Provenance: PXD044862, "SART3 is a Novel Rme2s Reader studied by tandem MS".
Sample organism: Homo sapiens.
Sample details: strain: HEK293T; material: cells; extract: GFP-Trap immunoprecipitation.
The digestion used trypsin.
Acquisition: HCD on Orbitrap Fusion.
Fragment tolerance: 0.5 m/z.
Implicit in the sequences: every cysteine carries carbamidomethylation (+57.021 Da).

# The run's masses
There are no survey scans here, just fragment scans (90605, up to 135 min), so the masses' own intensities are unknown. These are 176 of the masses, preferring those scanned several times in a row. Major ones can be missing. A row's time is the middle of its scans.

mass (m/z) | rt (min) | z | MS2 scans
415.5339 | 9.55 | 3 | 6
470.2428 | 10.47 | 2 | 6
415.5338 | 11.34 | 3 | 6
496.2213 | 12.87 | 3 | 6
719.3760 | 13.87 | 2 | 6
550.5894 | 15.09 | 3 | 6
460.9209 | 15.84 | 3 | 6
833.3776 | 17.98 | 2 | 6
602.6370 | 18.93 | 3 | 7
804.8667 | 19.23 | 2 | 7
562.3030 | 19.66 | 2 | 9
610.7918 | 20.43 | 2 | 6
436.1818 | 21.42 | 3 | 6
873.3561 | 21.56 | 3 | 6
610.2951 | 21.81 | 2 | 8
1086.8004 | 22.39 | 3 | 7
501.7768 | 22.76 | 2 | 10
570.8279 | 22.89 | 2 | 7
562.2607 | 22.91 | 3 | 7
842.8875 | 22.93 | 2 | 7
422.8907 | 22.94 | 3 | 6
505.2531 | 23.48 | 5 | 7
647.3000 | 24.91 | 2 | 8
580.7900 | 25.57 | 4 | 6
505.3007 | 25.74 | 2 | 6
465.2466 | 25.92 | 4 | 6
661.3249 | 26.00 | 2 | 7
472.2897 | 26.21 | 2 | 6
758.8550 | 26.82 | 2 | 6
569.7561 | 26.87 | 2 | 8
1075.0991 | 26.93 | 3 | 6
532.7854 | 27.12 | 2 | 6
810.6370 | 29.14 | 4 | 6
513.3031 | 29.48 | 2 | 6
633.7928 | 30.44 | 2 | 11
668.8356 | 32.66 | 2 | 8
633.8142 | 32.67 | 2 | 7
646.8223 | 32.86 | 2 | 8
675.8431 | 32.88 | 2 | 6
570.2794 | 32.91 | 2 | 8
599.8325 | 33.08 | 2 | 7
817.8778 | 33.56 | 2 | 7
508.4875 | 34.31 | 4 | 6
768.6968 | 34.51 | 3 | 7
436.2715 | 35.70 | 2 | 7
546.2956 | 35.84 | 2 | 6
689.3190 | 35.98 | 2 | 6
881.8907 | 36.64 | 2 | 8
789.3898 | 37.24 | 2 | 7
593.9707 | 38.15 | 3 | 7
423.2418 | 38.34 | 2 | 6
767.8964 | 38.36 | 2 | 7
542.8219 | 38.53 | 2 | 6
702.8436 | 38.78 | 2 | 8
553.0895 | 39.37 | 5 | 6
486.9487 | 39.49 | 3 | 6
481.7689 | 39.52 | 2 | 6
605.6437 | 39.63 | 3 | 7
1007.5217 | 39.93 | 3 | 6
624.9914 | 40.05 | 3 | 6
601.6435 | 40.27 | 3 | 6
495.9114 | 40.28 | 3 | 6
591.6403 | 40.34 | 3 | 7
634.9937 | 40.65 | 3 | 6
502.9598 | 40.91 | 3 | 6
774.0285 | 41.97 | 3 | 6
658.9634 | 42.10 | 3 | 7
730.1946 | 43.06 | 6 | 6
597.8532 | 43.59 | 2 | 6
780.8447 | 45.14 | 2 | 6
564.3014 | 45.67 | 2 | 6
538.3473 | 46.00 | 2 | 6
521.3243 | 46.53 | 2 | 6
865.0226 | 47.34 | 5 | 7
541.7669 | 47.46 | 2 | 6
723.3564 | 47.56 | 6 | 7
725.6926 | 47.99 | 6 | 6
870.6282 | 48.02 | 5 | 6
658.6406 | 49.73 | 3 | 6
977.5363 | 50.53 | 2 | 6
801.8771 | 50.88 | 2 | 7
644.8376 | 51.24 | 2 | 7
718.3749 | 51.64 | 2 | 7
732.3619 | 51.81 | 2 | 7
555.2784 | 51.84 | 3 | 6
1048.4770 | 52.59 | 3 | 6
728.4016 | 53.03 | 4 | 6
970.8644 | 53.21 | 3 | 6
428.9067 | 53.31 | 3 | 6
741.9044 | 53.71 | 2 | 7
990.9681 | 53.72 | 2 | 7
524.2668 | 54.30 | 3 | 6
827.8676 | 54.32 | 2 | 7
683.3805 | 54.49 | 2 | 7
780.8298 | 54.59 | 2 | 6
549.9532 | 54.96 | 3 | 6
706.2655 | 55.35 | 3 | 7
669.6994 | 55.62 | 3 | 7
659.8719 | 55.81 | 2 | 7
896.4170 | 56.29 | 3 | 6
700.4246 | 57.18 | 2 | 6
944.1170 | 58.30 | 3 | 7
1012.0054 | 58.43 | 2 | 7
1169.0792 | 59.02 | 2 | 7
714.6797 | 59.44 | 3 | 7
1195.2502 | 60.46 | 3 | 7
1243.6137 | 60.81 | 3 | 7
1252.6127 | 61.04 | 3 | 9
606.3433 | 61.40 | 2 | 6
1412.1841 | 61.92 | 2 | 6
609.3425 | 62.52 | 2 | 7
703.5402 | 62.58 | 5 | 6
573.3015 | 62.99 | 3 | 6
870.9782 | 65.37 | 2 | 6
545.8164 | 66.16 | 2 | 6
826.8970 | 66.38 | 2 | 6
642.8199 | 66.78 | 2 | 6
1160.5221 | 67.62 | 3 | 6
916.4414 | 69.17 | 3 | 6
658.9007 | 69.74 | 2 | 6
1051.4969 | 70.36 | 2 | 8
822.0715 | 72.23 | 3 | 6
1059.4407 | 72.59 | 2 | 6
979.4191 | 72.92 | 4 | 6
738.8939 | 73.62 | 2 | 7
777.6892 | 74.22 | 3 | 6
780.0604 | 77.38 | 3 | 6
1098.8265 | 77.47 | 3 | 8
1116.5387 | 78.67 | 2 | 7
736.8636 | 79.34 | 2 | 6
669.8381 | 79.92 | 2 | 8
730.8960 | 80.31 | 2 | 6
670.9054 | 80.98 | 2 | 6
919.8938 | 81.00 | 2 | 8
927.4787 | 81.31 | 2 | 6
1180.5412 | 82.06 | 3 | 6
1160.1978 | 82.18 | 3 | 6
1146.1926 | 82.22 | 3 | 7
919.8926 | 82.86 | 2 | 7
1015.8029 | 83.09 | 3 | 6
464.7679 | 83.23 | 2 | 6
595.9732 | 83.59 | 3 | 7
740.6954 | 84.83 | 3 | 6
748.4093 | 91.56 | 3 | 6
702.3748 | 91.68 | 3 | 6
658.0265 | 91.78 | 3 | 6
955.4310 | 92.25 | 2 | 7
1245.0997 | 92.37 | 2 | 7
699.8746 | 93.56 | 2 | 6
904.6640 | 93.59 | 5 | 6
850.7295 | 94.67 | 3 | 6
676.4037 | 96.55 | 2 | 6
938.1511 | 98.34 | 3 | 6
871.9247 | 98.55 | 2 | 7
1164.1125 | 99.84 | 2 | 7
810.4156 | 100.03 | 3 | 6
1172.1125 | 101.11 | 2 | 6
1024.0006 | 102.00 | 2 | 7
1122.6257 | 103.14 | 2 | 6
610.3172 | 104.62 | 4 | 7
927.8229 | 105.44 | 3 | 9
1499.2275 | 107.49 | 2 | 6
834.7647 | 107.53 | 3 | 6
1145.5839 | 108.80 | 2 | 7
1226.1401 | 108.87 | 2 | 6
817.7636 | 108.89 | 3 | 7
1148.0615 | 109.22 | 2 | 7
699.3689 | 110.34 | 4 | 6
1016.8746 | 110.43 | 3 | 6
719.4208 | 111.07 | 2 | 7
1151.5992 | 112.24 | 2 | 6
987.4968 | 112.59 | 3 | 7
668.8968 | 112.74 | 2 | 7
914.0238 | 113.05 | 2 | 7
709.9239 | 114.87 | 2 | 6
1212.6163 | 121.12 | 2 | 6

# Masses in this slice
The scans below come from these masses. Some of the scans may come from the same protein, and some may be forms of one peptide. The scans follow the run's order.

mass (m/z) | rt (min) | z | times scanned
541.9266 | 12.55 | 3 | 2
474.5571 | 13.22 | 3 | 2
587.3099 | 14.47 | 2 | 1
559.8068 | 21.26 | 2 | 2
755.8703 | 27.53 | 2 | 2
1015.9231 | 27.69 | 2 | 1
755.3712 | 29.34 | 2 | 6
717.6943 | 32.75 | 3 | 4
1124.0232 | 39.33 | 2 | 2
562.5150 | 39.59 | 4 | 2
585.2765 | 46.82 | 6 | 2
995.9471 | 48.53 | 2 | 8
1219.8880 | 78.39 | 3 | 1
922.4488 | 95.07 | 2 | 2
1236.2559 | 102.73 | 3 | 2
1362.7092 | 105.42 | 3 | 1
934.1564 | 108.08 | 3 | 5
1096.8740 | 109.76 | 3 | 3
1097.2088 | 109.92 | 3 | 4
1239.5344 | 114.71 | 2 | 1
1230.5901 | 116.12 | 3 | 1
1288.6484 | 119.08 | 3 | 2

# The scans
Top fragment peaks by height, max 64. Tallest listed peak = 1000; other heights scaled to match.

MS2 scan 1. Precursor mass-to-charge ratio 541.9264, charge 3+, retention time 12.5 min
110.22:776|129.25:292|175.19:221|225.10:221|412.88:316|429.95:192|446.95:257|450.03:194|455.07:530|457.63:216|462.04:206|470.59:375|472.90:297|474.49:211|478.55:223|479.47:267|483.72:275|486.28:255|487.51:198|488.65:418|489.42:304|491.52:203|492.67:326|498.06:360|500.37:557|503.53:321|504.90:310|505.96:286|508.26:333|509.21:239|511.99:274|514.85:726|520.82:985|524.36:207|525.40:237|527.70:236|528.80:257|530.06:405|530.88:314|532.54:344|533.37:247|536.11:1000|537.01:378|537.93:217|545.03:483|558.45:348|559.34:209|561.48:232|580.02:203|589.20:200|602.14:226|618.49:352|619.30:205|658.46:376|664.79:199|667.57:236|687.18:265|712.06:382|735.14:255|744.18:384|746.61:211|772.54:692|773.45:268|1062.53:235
Leading candidate: HSTEM(+15.99)LHNLNQQR
Confidence: 85%
From: POZ-, AT hook-, and zinc finger-containing protein 1 (PATZ1, Q9HBE1)
Peaks accounted for: 175.19 y(1)+ | 545.03 y(4)+ | 658.46 y(5)+ | 772.54 y(6)+ | 511.99 y(8)++ | 744.18 y(12)++ | 225.10 b(2)+ | 602.14 b(5)+ | 483.72 b(8)++ | 455.07 b(4)+ or y(7)++ | 536.11 p-H2O+++ | 110.22 imm(H) | 773.45 y(6)+ isotope

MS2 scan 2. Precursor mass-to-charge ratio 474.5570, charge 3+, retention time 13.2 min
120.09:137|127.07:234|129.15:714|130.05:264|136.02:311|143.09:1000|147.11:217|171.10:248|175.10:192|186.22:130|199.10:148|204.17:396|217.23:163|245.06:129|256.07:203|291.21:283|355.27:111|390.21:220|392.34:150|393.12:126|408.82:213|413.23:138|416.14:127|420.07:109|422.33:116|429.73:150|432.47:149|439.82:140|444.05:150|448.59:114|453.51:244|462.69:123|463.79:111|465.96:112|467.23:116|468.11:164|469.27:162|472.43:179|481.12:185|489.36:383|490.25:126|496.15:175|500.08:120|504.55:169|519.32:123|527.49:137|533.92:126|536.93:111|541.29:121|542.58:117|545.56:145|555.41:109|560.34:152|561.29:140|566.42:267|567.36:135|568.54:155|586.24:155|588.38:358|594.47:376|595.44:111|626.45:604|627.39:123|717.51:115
Leading candidate: AVDEM(+15.99)NGKELN(+0.98)GK
Confidence: 65%
Other possibilities: AVDEM(+15.99)N(+0.98)GKELNGK (30%)
From: Polyadenylate-binding protein 1 (PABPC1, P11940) (or a close relative)
Peaks accounted for, assuming the first: 147.11 y(1)+ | 204.17 y(2)+ | 504.55 y(9)++ | 626.45 y(11)++ | 171.10 b(2)+ | 129.15 y(1)-H2O+ | 143.09 a(2)+

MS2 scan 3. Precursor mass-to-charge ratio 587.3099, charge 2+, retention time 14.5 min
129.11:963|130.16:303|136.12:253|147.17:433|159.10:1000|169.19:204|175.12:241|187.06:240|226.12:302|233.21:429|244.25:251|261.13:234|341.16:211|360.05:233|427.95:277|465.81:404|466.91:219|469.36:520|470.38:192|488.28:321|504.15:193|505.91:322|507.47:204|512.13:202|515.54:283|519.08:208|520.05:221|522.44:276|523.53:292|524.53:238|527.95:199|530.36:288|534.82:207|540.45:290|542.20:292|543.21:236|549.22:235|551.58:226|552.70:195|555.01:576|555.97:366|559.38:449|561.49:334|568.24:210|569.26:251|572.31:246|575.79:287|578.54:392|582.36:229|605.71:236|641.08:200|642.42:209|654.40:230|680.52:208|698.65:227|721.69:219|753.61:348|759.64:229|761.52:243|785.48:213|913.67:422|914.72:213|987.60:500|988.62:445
Leading candidate: M(+15.99)LCVNAPPKK
Confidence: 98%
From: Protein FAM98A (FAM98A, Q8NCA5)
Peaks accounted for: 147.17 y(1)+ | 469.36 y(4)+ | 540.45 y(5)+ | 654.40 y(6)+ | 753.61 y(7)+ | 913.67 y(8)+ | 261.13 b(2)+ | 129.11 y(1)-H2O+ | 785.48 b(7)-NH3+ | 233.21 a(2)+ | 578.54 p-H2O++ | 470.38 y(4)+ isotope | 914.72 y(8)+ isotope

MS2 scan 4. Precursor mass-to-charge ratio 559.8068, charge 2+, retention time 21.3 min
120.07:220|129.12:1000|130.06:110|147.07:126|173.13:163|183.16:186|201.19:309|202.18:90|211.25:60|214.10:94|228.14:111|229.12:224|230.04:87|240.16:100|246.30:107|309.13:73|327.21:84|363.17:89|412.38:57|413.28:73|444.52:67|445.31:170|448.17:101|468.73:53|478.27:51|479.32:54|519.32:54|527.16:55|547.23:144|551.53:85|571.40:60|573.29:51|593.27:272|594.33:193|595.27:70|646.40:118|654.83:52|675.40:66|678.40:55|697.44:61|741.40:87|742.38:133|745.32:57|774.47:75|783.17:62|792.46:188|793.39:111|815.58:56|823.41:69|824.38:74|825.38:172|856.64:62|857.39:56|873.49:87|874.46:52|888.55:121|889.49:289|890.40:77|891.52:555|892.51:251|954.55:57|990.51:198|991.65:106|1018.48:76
Leading candidate: KVDTKPSSEK
Confidence: 99%
From: Transmembrane protein 131-like (TMEM131L, A2VDJ0)
Peaks accounted for: 147.07 y(1)+ | 363.17 y(3)+ | 547.23 y(5)+ | 675.40 y(6)+ | 891.52 y(8)+ | 990.51 y(9)+ | 228.14 b(2)+ | 129.12 y(1)-H2O+ | 211.25 b(2)-NH3+ | 825.38 b(8)-H2O+ | 954.55 b(9)-H2O+ | 892.51 y(8)+ isotope | 991.65 y(9)+ isotope

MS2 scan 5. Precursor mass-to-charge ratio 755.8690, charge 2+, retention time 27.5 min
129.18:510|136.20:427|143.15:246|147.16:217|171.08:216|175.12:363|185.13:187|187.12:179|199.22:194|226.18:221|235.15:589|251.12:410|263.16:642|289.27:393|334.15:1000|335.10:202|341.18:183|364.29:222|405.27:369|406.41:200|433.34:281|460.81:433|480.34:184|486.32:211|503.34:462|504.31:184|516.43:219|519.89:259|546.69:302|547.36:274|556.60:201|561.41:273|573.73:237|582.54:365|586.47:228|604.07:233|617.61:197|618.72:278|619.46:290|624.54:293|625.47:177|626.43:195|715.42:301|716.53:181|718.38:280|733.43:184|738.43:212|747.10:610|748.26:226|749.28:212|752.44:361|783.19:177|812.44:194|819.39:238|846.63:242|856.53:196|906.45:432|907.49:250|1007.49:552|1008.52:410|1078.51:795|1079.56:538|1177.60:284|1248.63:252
Leading candidate: VYAVATSTNTPCAR
Confidence: 99%
From: Cleavage and polyadenylation specificity factor subunit 1 (CPSF1, Q10570)
Peaks accounted for: 175.12 y(1)+ | 503.34 y(4)+ | 718.38 y(6)+ | 819.39 y(7)+ | 906.45 y(8)+ | 1007.49 y(9)+ | 1078.51 y(10)+ | 1177.60 y(11)+ | 1248.63 y(12)+ | 263.16 b(2)+ | 334.15 b(3)+ | 433.34 b(4)+ | 504.31 b(5)+ | 907.49 b(9)+ | 486.32 b(5)-H2O+ | 235.15 a(2)+ | 405.27 a(4)+ | 747.10 p-H2O++ | 136.20 imm(Y) | 1079.56 y(10)+ isotope

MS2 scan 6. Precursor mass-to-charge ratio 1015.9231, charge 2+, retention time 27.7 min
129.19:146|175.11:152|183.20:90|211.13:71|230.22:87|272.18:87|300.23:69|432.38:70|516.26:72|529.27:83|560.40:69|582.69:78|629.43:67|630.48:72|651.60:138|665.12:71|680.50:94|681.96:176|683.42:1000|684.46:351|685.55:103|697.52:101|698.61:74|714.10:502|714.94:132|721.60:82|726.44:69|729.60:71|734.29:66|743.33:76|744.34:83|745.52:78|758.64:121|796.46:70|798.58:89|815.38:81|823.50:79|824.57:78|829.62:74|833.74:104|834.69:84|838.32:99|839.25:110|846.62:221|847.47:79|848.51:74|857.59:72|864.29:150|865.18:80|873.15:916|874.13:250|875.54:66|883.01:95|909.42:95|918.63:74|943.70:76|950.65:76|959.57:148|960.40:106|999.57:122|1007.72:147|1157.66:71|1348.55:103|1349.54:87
Leading candidate: LPSDTDDSDASEDPGPGAER
Confidence: 90%
From: 18S rRNA aminocarboxypropyltransferase (TSR3, Q9UJK0)
Peaks accounted for: 175.11 y(1)+ | 432.38 y(4)+ | 529.27 y(5)+ | 683.42 y(7)+ | 798.58 y(8)+ | 959.57 y(19)++ | 211.13 b(2)+ | 629.43 b(6)+ | 744.34 b(7)+ | 1348.55 b(13)+ | 909.42 y(9)-H2O+ | 726.44 b(7)-H2O+ | 999.57 b(10)-H2O+ | 183.20 a(2)+ | 684.46 y(7)+ isotope | 1349.54 b(13)+ isotope

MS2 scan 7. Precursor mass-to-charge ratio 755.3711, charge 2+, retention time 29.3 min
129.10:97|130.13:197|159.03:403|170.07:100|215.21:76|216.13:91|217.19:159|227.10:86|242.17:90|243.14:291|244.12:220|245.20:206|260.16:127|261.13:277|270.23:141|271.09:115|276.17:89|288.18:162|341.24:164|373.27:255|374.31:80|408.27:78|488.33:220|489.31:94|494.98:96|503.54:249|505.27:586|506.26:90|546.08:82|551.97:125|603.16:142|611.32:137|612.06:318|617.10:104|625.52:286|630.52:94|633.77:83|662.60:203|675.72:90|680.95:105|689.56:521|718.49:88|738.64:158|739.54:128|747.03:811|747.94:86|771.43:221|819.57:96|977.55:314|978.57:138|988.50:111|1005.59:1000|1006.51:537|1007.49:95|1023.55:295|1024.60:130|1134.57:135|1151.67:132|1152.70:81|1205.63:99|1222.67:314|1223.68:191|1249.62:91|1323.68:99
Leading candidate: WTAQGARPHPFQN
Confidence: 99%
From: Polyadenylate-binding protein 1 (PABPC1, P11940) (or a close relative)
Peaks accounted for: 261.13 y(2)+ | 408.27 y(3)+ | 505.27 y(4)+ | 1023.55 y(9)+ | 1151.67 y(10)+ | 1222.67 y(11)+ | 612.06 y(11)++ | 1323.68 y(12)+ | 662.60 y(12)++ | 288.18 b(2)+ | 771.43 b(7)+ | 1005.59 b(9)+ | 551.97 b(10)++ | 1249.62 b(11)+ | 625.52 b(11)++ | 689.56 b(12)++ | 243.14 y(2)-H2O+ | 488.33 y(4)-NH3+ | 1134.57 y(10)-NH3+ | 1205.63 y(11)-NH3+ | 270.23 b(2)-H2O+ | 341.24 b(3)-H2O+ | 988.50 b(9)-NH3+ | 260.16 a(2)+ | 977.55 a(9)+ | 489.31 y(4)-NH3+ isotope | 506.26 y(4)+ isotope | 1006.51 b(9)+ isotope | 1024.60 y(9)+ isotope | 1152.70 y(10)+ isotope | 1223.68 y(11)+ isotope

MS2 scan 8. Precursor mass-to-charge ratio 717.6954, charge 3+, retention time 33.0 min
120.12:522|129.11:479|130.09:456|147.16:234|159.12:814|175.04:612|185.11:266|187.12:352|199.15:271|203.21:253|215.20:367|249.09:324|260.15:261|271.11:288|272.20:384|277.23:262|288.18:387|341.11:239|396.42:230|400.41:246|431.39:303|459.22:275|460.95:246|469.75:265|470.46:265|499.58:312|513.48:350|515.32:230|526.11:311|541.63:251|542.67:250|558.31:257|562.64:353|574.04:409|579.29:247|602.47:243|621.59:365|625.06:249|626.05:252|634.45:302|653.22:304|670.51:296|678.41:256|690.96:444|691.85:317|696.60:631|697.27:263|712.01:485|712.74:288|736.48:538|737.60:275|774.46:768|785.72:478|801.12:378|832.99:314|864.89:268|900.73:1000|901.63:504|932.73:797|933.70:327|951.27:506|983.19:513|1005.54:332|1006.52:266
Leading candidate: WTAQGARPHPFQNM(+15.99)PGAIR
Confidence: 99%
From: Polyadenylate-binding protein 1 (PABPC1, P11940)
Peaks accounted for: 175.04 y(1)+ | 513.48 y(5)+ | 774.46 y(7)+ | 574.04 y(10)++ | 690.96 y(12)++ | 460.95 y(12)+++ | 832.99 y(15)++ | 983.19 y(18)++ | 1005.54 b(9)+ | 260.15 a(2)+ | 459.22 a(4)+ | 288.18 y(2)+ or b(2)+ | 932.73 y(17)++ or b(17)++ | 712.01 p-H2O+++ | 120.12 imm(F) | 159.12 imm(W) | 1006.52 b(9)+ isotope

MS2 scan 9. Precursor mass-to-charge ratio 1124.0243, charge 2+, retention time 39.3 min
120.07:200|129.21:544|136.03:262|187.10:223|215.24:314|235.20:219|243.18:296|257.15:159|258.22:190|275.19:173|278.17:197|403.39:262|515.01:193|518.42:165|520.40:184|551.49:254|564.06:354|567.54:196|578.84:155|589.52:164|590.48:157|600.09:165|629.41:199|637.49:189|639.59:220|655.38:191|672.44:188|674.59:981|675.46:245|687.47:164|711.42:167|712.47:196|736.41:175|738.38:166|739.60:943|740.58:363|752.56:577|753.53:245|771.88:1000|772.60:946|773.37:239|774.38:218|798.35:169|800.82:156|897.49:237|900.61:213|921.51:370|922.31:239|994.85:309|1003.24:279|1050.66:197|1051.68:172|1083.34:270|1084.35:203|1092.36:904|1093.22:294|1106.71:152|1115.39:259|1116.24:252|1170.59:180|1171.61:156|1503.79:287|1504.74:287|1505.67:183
Leading candidate: LEYNYN(+0.98)SHNVYIM(+15.99)ADKQK
Confidence: 80%
Other possibilities: LEYNYNSHN(+0.98)VYIM(+15.99)ADKQK (15%)
From: Green fluorescent protein (GFP, P42212, Aequorea victoria)
Peaks accounted for, assuming the first: 275.19 y(2)+ | 403.39 y(3)+ | 518.42 y(4)+ | 589.52 y(5)+ | 736.41 y(6)+ | 921.51 y(15)++ | 1003.24 y(16)++ | 243.18 b(2)+ | 520.40 b(4)+ | 798.35 b(6)+ | 129.21 y(1)-H2O+ | 257.15 y(2)-H2O+ | 258.22 y(2)-NH3+ | 215.24 a(2)+ | 655.38 a(5)+ | 136.03 imm(Y)

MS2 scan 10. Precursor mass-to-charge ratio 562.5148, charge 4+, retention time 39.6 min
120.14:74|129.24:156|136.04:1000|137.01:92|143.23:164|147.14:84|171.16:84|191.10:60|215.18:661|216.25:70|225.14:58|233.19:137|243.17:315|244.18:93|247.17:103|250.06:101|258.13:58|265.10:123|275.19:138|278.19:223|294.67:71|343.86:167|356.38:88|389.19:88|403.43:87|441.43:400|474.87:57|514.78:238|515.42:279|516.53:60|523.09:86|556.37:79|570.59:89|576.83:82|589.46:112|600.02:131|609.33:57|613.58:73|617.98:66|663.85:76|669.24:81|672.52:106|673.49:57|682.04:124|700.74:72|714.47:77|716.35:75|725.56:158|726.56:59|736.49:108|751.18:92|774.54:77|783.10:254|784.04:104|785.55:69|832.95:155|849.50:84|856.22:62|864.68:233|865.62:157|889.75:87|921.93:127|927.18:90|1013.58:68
Leading candidate: LEYNYN(+0.98)SHNVYIM(+15.99)ADKQK
Confidence: 50%
Other possibilities: LEYNYNSHN(+0.98)VYIM(+15.99)ADKQK (40%); LEYN(+0.98)YNSHNVYIM(+15.99)ADKQK (5%)
From: Green fluorescent protein (GFP, P42212, Aequorea victoria)
Peaks accounted for, assuming the first: 147.14 y(1)+ | 275.19 y(2)+ | 403.43 y(3)+ | 589.46 y(5)+ | 736.49 y(6)+ | 849.50 y(7)+ | 556.37 y(9)++ | 613.58 y(10)++ | 682.04 y(11)++ | 725.56 y(12)++ | 783.10 y(13)++ | 864.68 y(14)++ | 576.83 y(14)+++ | 921.93 y(15)++ | 669.24 y(16)+++ | 243.17 b(2)+ | 258.13 y(2)-NH3+ | 225.14 b(2)-H2O+ | 215.18 a(2)+ | 136.04 imm(Y)

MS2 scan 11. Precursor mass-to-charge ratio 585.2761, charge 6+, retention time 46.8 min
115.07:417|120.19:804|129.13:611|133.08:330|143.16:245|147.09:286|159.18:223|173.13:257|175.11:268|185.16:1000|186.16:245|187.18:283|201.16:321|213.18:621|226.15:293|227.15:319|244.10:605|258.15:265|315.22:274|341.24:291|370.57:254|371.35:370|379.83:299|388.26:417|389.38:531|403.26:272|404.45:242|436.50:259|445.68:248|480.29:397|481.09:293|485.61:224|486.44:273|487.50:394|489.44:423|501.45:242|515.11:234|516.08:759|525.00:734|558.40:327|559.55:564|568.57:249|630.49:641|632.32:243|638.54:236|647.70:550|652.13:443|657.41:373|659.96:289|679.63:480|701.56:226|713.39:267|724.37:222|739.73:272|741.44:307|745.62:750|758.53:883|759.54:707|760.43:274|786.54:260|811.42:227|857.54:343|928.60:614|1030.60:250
Leading candidate: LHNFHQLSAPQPCFTFSHPNRDPM(+15.99)IDNNR
Confidence: 90%
From: Protein arginine N-methyltransferase 5 (PRMT5, O14744)
Peaks accounted for: 175.11 y(1)+ | 403.26 y(3)+ | 659.96 y(16)+++ | 745.62 y(18)+++ | 389.38 b(6)++ | 445.68 b(7)++ | 489.44 b(8)++ | 525.00 b(9)++ | 632.32 b(5)-NH3+ | 1030.60 b(9)-H2O+ | 120.19 imm(F)

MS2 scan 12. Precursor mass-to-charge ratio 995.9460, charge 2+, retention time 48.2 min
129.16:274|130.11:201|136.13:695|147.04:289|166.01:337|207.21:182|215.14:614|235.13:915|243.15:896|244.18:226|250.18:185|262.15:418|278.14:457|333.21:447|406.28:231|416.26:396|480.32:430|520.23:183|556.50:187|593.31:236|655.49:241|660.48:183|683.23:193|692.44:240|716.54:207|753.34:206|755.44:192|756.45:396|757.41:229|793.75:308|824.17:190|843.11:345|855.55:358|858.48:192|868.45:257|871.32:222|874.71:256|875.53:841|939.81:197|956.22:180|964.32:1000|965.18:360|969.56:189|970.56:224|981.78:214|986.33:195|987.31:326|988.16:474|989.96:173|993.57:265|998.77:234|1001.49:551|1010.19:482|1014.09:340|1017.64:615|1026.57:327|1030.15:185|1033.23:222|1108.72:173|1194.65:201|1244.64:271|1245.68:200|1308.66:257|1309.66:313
Leading candidate: LEYNYNSHN(+0.98)VYIM(+15.99)ADK
Confidence: 80%
Other possibilities: LEYNYN(+0.98)SHNVYIM(+15.99)ADK (15%)
From: Green fluorescent protein (GFP, P42212, Aequorea victoria)
Peaks accounted for, assuming the first: 147.04 y(1)+ | 262.15 y(2)+ | 333.21 y(3)+ | 480.32 y(4)+ | 593.31 y(5)+ | 756.45 y(6)+ | 855.55 y(7)+ | 970.56 y(8)+ | 1194.65 y(10)+ | 1308.66 y(11)+ | 793.75 y(13)++ | 243.15 b(2)+ | 406.28 b(3)+ | 520.23 b(4)+ | 683.23 b(5)+ | 129.16 y(1)-H2O+ | 215.14 a(2)+ | 987.31 p-H2O++ | 136.13 imm(Y) | 757.41 y(6)+ isotope

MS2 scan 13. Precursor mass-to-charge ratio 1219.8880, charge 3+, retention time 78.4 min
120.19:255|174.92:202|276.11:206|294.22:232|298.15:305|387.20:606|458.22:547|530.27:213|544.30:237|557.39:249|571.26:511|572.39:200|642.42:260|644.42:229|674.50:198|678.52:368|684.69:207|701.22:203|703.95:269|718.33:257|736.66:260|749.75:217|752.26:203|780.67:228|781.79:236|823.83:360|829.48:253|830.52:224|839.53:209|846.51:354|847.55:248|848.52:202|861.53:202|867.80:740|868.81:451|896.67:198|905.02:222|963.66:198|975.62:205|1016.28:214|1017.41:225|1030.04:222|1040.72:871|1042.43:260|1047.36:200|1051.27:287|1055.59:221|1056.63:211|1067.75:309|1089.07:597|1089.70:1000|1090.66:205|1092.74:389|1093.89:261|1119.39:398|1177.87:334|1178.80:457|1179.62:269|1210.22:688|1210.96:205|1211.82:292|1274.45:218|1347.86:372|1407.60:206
Leading candidate: unassigned

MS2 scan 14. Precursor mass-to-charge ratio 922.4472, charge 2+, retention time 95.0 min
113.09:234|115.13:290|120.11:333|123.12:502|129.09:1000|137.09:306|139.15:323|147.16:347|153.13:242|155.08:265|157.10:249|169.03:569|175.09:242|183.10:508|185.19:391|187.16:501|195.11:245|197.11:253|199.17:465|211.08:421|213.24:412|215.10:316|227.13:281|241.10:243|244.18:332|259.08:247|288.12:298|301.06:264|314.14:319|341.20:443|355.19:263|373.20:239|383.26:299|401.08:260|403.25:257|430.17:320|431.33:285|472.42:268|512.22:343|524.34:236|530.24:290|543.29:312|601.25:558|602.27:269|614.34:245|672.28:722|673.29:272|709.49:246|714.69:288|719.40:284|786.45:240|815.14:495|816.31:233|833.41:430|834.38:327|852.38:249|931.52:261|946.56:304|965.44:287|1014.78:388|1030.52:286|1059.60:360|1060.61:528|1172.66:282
Leading candidate: (+42.01)-ATSGANGPGSATASASNPRK
Confidence: 90%
From: CREB-regulated transcription coactivator 2 (CRTC2, Q53ET0)
Peaks accounted for: 147.16 y(1)+ | 672.28 y(6)+ | 931.52 y(9)+ | 215.10 b(2)+ | 430.17 b(5)+ | 1172.66 b(14)+ | 129.09 y(1)-H2O+ | 383.26 y(3)-NH3+ | 197.11 b(2)-H2O+ | 341.20 b(4)-H2O+ | 187.16 a(2)+ | 601.25 b(7)+ or y(5)+ | 673.29 y(6)+ isotope

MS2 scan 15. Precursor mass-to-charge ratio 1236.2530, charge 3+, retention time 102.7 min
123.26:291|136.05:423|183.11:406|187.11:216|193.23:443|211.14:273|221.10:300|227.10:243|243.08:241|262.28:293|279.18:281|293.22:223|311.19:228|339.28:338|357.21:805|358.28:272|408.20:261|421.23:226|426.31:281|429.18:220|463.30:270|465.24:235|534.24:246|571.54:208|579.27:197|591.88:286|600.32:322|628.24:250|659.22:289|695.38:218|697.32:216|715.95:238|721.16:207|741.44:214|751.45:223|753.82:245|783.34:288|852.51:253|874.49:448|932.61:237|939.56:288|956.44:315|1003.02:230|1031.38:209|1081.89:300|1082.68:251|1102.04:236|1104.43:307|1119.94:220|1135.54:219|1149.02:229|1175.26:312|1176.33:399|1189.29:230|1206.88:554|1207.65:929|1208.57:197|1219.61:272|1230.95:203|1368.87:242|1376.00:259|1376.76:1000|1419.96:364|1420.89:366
Leading candidate: GYEDYLQSPLQPLM(+15.99)DN(+0.98)LESQTYEVFEKDPIK
Confidence: 65%
Other possibilities: GYEDYLQSPLQPLM(+15.99)DNLESQ(+0.98)TYEVFEKDPIK (15%)
From: Protein arginine N-methyltransferase 5 (PRMT5, O14744), if the peptide is right
Peaks accounted for, assuming the first: 357.21 y(3)+ | 600.32 y(5)+ | 1104.43 y(9)+ | 1102.04 y(18)++ | 1206.88 y(20)++ | 1376.00 y(23)++ | 1419.96 y(24)++ | 1119.94 y(28)+++ | 221.10 b(2)+ | 465.24 b(4)+ | 628.24 b(5)+ | 956.44 b(8)+ | 339.28 y(3)-H2O+ | 932.61 b(16)-H2O++ | 136.05 imm(Y) | 358.28 y(3)+ isotope

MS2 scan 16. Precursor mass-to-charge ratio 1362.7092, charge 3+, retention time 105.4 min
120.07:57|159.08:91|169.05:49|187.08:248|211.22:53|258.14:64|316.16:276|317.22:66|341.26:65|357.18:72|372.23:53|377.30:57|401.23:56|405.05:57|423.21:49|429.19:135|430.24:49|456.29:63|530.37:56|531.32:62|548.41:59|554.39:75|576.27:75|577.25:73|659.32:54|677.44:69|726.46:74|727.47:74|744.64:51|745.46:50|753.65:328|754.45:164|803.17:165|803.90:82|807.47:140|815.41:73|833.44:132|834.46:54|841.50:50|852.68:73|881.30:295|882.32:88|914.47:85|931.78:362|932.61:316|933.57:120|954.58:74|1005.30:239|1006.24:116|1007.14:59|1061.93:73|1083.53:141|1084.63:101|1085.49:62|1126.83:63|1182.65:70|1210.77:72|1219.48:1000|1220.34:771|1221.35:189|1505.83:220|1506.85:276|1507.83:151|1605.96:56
Leading candidate: unassigned

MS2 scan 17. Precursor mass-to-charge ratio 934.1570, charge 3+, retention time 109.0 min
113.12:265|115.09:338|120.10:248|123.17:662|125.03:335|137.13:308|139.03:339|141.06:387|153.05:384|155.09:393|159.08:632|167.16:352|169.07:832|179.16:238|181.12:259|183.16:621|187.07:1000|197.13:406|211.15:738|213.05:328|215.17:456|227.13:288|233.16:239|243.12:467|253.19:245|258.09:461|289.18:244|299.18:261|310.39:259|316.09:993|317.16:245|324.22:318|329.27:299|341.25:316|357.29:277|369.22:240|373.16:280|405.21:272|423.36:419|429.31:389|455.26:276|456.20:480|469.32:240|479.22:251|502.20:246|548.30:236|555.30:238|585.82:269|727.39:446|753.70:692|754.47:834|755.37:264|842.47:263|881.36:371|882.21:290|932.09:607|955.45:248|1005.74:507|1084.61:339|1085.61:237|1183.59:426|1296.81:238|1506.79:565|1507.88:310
Leading candidate: no confident match

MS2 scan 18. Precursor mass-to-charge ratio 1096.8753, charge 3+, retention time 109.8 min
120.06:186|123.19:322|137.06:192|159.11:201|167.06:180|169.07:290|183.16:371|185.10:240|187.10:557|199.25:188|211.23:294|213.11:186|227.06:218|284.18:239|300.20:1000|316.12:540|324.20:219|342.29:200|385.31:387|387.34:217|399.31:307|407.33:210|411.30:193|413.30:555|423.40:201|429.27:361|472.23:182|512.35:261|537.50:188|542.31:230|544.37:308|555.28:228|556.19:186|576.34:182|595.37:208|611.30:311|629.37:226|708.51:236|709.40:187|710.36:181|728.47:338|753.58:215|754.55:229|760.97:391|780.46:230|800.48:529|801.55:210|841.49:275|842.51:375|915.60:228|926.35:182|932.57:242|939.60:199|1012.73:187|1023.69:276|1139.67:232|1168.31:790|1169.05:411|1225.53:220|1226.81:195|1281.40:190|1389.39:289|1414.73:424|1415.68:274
Leading candidate: ADIIVSELLGSFADNELSPECLDGAQHFLK
Confidence: 90%
From: Protein arginine N-methyltransferase 5 (PRMT5, O14744)
Peaks accounted for: 407.33 y(3)+ | 544.37 y(4)+ | 800.48 y(7)+ | 915.60 y(8)+ | 1414.73 y(12)+ | 1139.67 y(20)++ | 1168.31 y(21)++ | 1281.40 y(23)++ | 1389.39 y(25)++ | 187.10 b(2)+ | 300.20 b(3)+ | 413.30 b(4)+ | 512.35 b(5)+ | 728.47 b(7)+ | 841.49 b(8)+ | 169.07 b(2)-H2O+ | 159.11 a(2)+ | 385.31 a(4)+ | 120.06 imm(F) | 801.55 y(7)+ isotope | 1415.68 y(12)+ isotope

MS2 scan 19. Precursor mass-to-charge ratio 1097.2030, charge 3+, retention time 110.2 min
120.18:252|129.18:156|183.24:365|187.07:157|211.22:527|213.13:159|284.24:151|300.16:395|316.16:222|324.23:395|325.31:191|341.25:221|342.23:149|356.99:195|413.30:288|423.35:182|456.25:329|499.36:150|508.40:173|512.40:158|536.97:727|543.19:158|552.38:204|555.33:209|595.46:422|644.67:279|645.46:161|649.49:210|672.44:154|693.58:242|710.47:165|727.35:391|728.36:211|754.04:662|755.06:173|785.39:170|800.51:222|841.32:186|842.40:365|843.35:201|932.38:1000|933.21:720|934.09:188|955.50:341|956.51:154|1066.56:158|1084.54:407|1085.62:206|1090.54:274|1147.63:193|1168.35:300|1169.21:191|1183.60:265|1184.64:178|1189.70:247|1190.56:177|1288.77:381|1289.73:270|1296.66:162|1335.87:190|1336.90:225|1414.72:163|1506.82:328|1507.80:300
Against scan 18, this peptide measures about 0.98 Da heavier. The peaks in common include scan 18's b(2)+, b(3)+, b(4)+, b(5)+, b(8)+, y(7)+, y(12)+ and y(21)++.
Leading candidate: ADIIVSELLGSFADN(+0.98)ELSPECLDGAQHFLK
Confidence: 80%
From: Protein arginine N-methyltransferase 5 (PRMT5, O14744), if the peptide is right
Peaks accounted for: 672.44 y(5)+ | 800.51 y(7)+ | 1414.72 y(12)+ | 1168.35 y(21)++ | 187.07 b(2)+ | 300.16 b(3)+ | 413.30 b(4)+ | 512.40 b(5)+ | 841.32 b(8)+ | 129.18 y(1)-H2O+ | 710.47 b(7)-H2O+ | 1506.82 b(28)-H2O++ | 120.18 imm(F)

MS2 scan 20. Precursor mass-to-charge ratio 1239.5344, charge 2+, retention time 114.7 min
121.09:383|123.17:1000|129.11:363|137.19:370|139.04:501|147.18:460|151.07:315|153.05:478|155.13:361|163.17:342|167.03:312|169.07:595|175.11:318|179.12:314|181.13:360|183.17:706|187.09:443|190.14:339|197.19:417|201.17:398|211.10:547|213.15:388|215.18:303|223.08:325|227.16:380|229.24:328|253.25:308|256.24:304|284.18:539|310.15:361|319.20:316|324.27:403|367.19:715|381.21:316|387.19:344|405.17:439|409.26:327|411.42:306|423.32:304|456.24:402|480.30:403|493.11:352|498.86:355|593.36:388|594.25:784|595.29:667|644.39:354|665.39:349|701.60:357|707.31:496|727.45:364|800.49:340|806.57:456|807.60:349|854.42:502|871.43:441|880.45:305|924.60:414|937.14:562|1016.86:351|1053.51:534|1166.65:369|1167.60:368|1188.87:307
Leading candidate: (+42.01)-M(+15.99)ECDLM(+15.99)ETDILESLEDLGYK
Confidence: 99%
From: Protein FAM98A (FAM98A, Q8NCA5)
Peaks accounted for: 147.18 y(1)+ | 310.15 y(2)+ | 367.19 y(3)+ | 480.30 y(4)+ | 924.60 y(8)+ | 1053.51 y(9)+ | 1166.65 y(10)+ | 190.14 b(1)+ | 319.20 b(2)+ | 594.25 b(4)+ | 707.31 b(5)+ | 854.42 b(6)+

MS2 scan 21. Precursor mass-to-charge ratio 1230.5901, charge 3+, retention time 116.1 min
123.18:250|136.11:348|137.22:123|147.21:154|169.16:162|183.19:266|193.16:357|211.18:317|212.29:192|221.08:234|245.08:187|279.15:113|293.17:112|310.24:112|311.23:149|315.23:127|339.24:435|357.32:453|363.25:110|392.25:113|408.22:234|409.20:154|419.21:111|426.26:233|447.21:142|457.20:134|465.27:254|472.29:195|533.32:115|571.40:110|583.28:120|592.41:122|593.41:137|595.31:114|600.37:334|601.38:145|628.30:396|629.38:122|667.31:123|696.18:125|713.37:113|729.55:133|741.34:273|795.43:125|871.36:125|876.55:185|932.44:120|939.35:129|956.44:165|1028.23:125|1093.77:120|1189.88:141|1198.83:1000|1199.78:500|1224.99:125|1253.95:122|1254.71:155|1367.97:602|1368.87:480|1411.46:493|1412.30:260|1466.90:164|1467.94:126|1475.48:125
Leading candidate: GYEDYLQSPLQPLMDNLESQTYEVFEKDPIK
Confidence: 99%
From: Protein arginine N-methyltransferase 5 (PRMT5, O14744)
Peaks accounted for: 147.21 y(1)+ | 357.32 y(3)+ | 472.29 y(4)+ | 600.37 y(5)+ | 729.55 y(6)+ | 876.55 y(7)+ | 1028.23 y(17)++ | 1093.77 y(18)++ | 1198.83 y(20)++ | 1367.97 y(23)++ | 1411.46 y(24)++ | 1475.48 y(25)++ | 221.08 b(2)+ | 465.27 b(4)+ | 628.30 b(5)+ | 741.34 b(6)+ | 956.44 b(8)+ | 339.24 y(3)-H2O+ | 447.21 b(4)-H2O+ | 939.35 b(8)-NH3+ | 193.16 a(2)+ | 713.37 a(6)+ | 1224.99 p-H2O+++ | 136.11 imm(Y) | 601.38 y(5)+ isotope | 629.38 b(5)+ isotope

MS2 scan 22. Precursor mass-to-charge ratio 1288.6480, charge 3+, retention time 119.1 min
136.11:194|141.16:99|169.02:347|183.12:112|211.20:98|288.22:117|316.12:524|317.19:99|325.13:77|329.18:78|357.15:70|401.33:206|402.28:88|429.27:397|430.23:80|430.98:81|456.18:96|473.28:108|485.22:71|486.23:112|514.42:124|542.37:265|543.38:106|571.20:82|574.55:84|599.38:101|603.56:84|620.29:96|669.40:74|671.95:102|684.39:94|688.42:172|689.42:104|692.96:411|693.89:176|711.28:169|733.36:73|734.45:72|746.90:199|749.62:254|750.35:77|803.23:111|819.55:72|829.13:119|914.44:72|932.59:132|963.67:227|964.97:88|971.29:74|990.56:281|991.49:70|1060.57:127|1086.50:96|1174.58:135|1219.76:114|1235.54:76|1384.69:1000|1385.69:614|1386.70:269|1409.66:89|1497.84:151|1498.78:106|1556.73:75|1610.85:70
Leading candidate: NSEAAM(+15.99)LQELNFGAYLGLPAFLLPLNQEDNTNLAR
Confidence: 90%
From: Protein arginine N-methyltransferase 5 (PRMT5, O14744)
Peaks accounted for: 688.42 y(6)+ | 932.59 y(8)+ | 1060.57 y(9)+ | 1174.58 y(10)+ | 1384.69 y(12)+ | 692.96 y(12)++ | 1497.84 y(13)+ | 749.62 y(13)++ | 1610.85 y(14)+ | 963.67 y(17)++ | 620.29 b(6)+ | 733.36 b(7)+ | 990.56 b(9)+ | 746.90 b(14)++ | 914.44 y(8)-H2O+ | 1086.50 b(10)-NH3+ | 456.18 b(5)-NH3+ or y(4)-NH3+ | 473.28 b(5)+ or y(4)+ | 136.11 imm(Y) | 991.49 b(9)+ isotope | 1385.69 y(12)+ isotope | 1498.78 y(13)+ isotope

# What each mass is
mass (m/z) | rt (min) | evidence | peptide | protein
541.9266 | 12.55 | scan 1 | HSTEM(+15.99)LHNLNQQR | PATZ1
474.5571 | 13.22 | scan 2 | AVDEM(+15.99)NGKELN(+0.98)GK (site uncertain) | PABPC1 (or a close relative)
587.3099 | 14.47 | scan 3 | M(+15.99)LCVNAPPKK | FAM98A
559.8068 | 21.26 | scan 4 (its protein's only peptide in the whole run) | KVDTKPSSEK | TMEM131L (rests on one peptide)
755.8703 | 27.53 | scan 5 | VYAVATSTNTPCAR | CPSF1
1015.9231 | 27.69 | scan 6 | LPSDTDDSDASEDPGPGAER | TSR3
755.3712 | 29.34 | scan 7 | WTAQGARPHPFQN | PABPC1 (or a close relative)
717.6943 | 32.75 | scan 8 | WTAQGARPHPFQNM(+15.99)PGAIR | PABPC1
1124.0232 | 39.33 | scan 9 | LEYNYN(+0.98)SHNVYIM(+15.99)ADKQK (site uncertain) | GFP
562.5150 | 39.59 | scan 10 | LEYNYN(+0.98)SHNVYIM(+15.99)ADKQK (site uncertain) | GFP
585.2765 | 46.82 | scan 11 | LHNFHQLSAPQPCFTFSHPNRDPM(+15.99)IDNNR | PRMT5
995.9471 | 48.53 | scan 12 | LEYNYNSHN(+0.98)VYIM(+15.99)ADK (site uncertain) | GFP
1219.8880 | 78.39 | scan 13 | not assigned | -
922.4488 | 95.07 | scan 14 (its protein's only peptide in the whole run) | (+42.01)-ATSGANGPGSATASASNPRK | CRTC2 (rests on one peptide)
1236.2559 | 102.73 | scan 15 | GYEDYLQSPLQPLM(+15.99)DN(+0.98)LESQTYEVFEKDPIK (uncertain) | PRMT5, if the peptide is right
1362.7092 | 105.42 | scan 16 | not assigned | -
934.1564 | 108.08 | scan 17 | not assigned | -
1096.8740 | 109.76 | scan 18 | ADIIVSELLGSFADNELSPECLDGAQHFLK | PRMT5
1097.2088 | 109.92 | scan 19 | ADIIVSELLGSFADN(+0.98)ELSPECLDGAQHFLK (uncertain) | PRMT5, if the peptide is right
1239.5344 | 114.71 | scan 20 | (+42.01)-M(+15.99)ECDLM(+15.99)ETDILESLEDLGYK | FAM98A
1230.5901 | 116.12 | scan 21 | GYEDYLQSPLQPLMDNLESQTYEVFEKDPIK | PRMT5
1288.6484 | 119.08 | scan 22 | NSEAAM(+15.99)LQELNFGAYLGLPAFLLPLNQEDNTNLAR | PRMT5

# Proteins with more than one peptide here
- Scans 2, 7 and 8: 3 peptides of Polyadenylate-binding protein 1 (PABPC1, P11940). These scans cover residues 247-259 and 437-455 of its 636 residues. 2 of the peptides could also come from a close relative.
- Scans 3 and 20: 2 peptides of Protein FAM98A (FAM98A, Q8NCA5). These scans cover residues 1-20 and 124-133 of its 518 residues.
- Scans 9, 10 and 12: 2 peptides of Green fluorescent protein (GFP, P42212, Aequorea victoria). These scans cover residues 141-158 of its 238 residues.
- Scans 11, 18, 21 and 22: 4 peptides of Protein arginine N-methyltransferase 5 (PRMT5, O14744). These scans cover residues 102-136, 303-333, 429-458 and 506-534 of its 637 residues. Scans 15 and 19 may belong here too.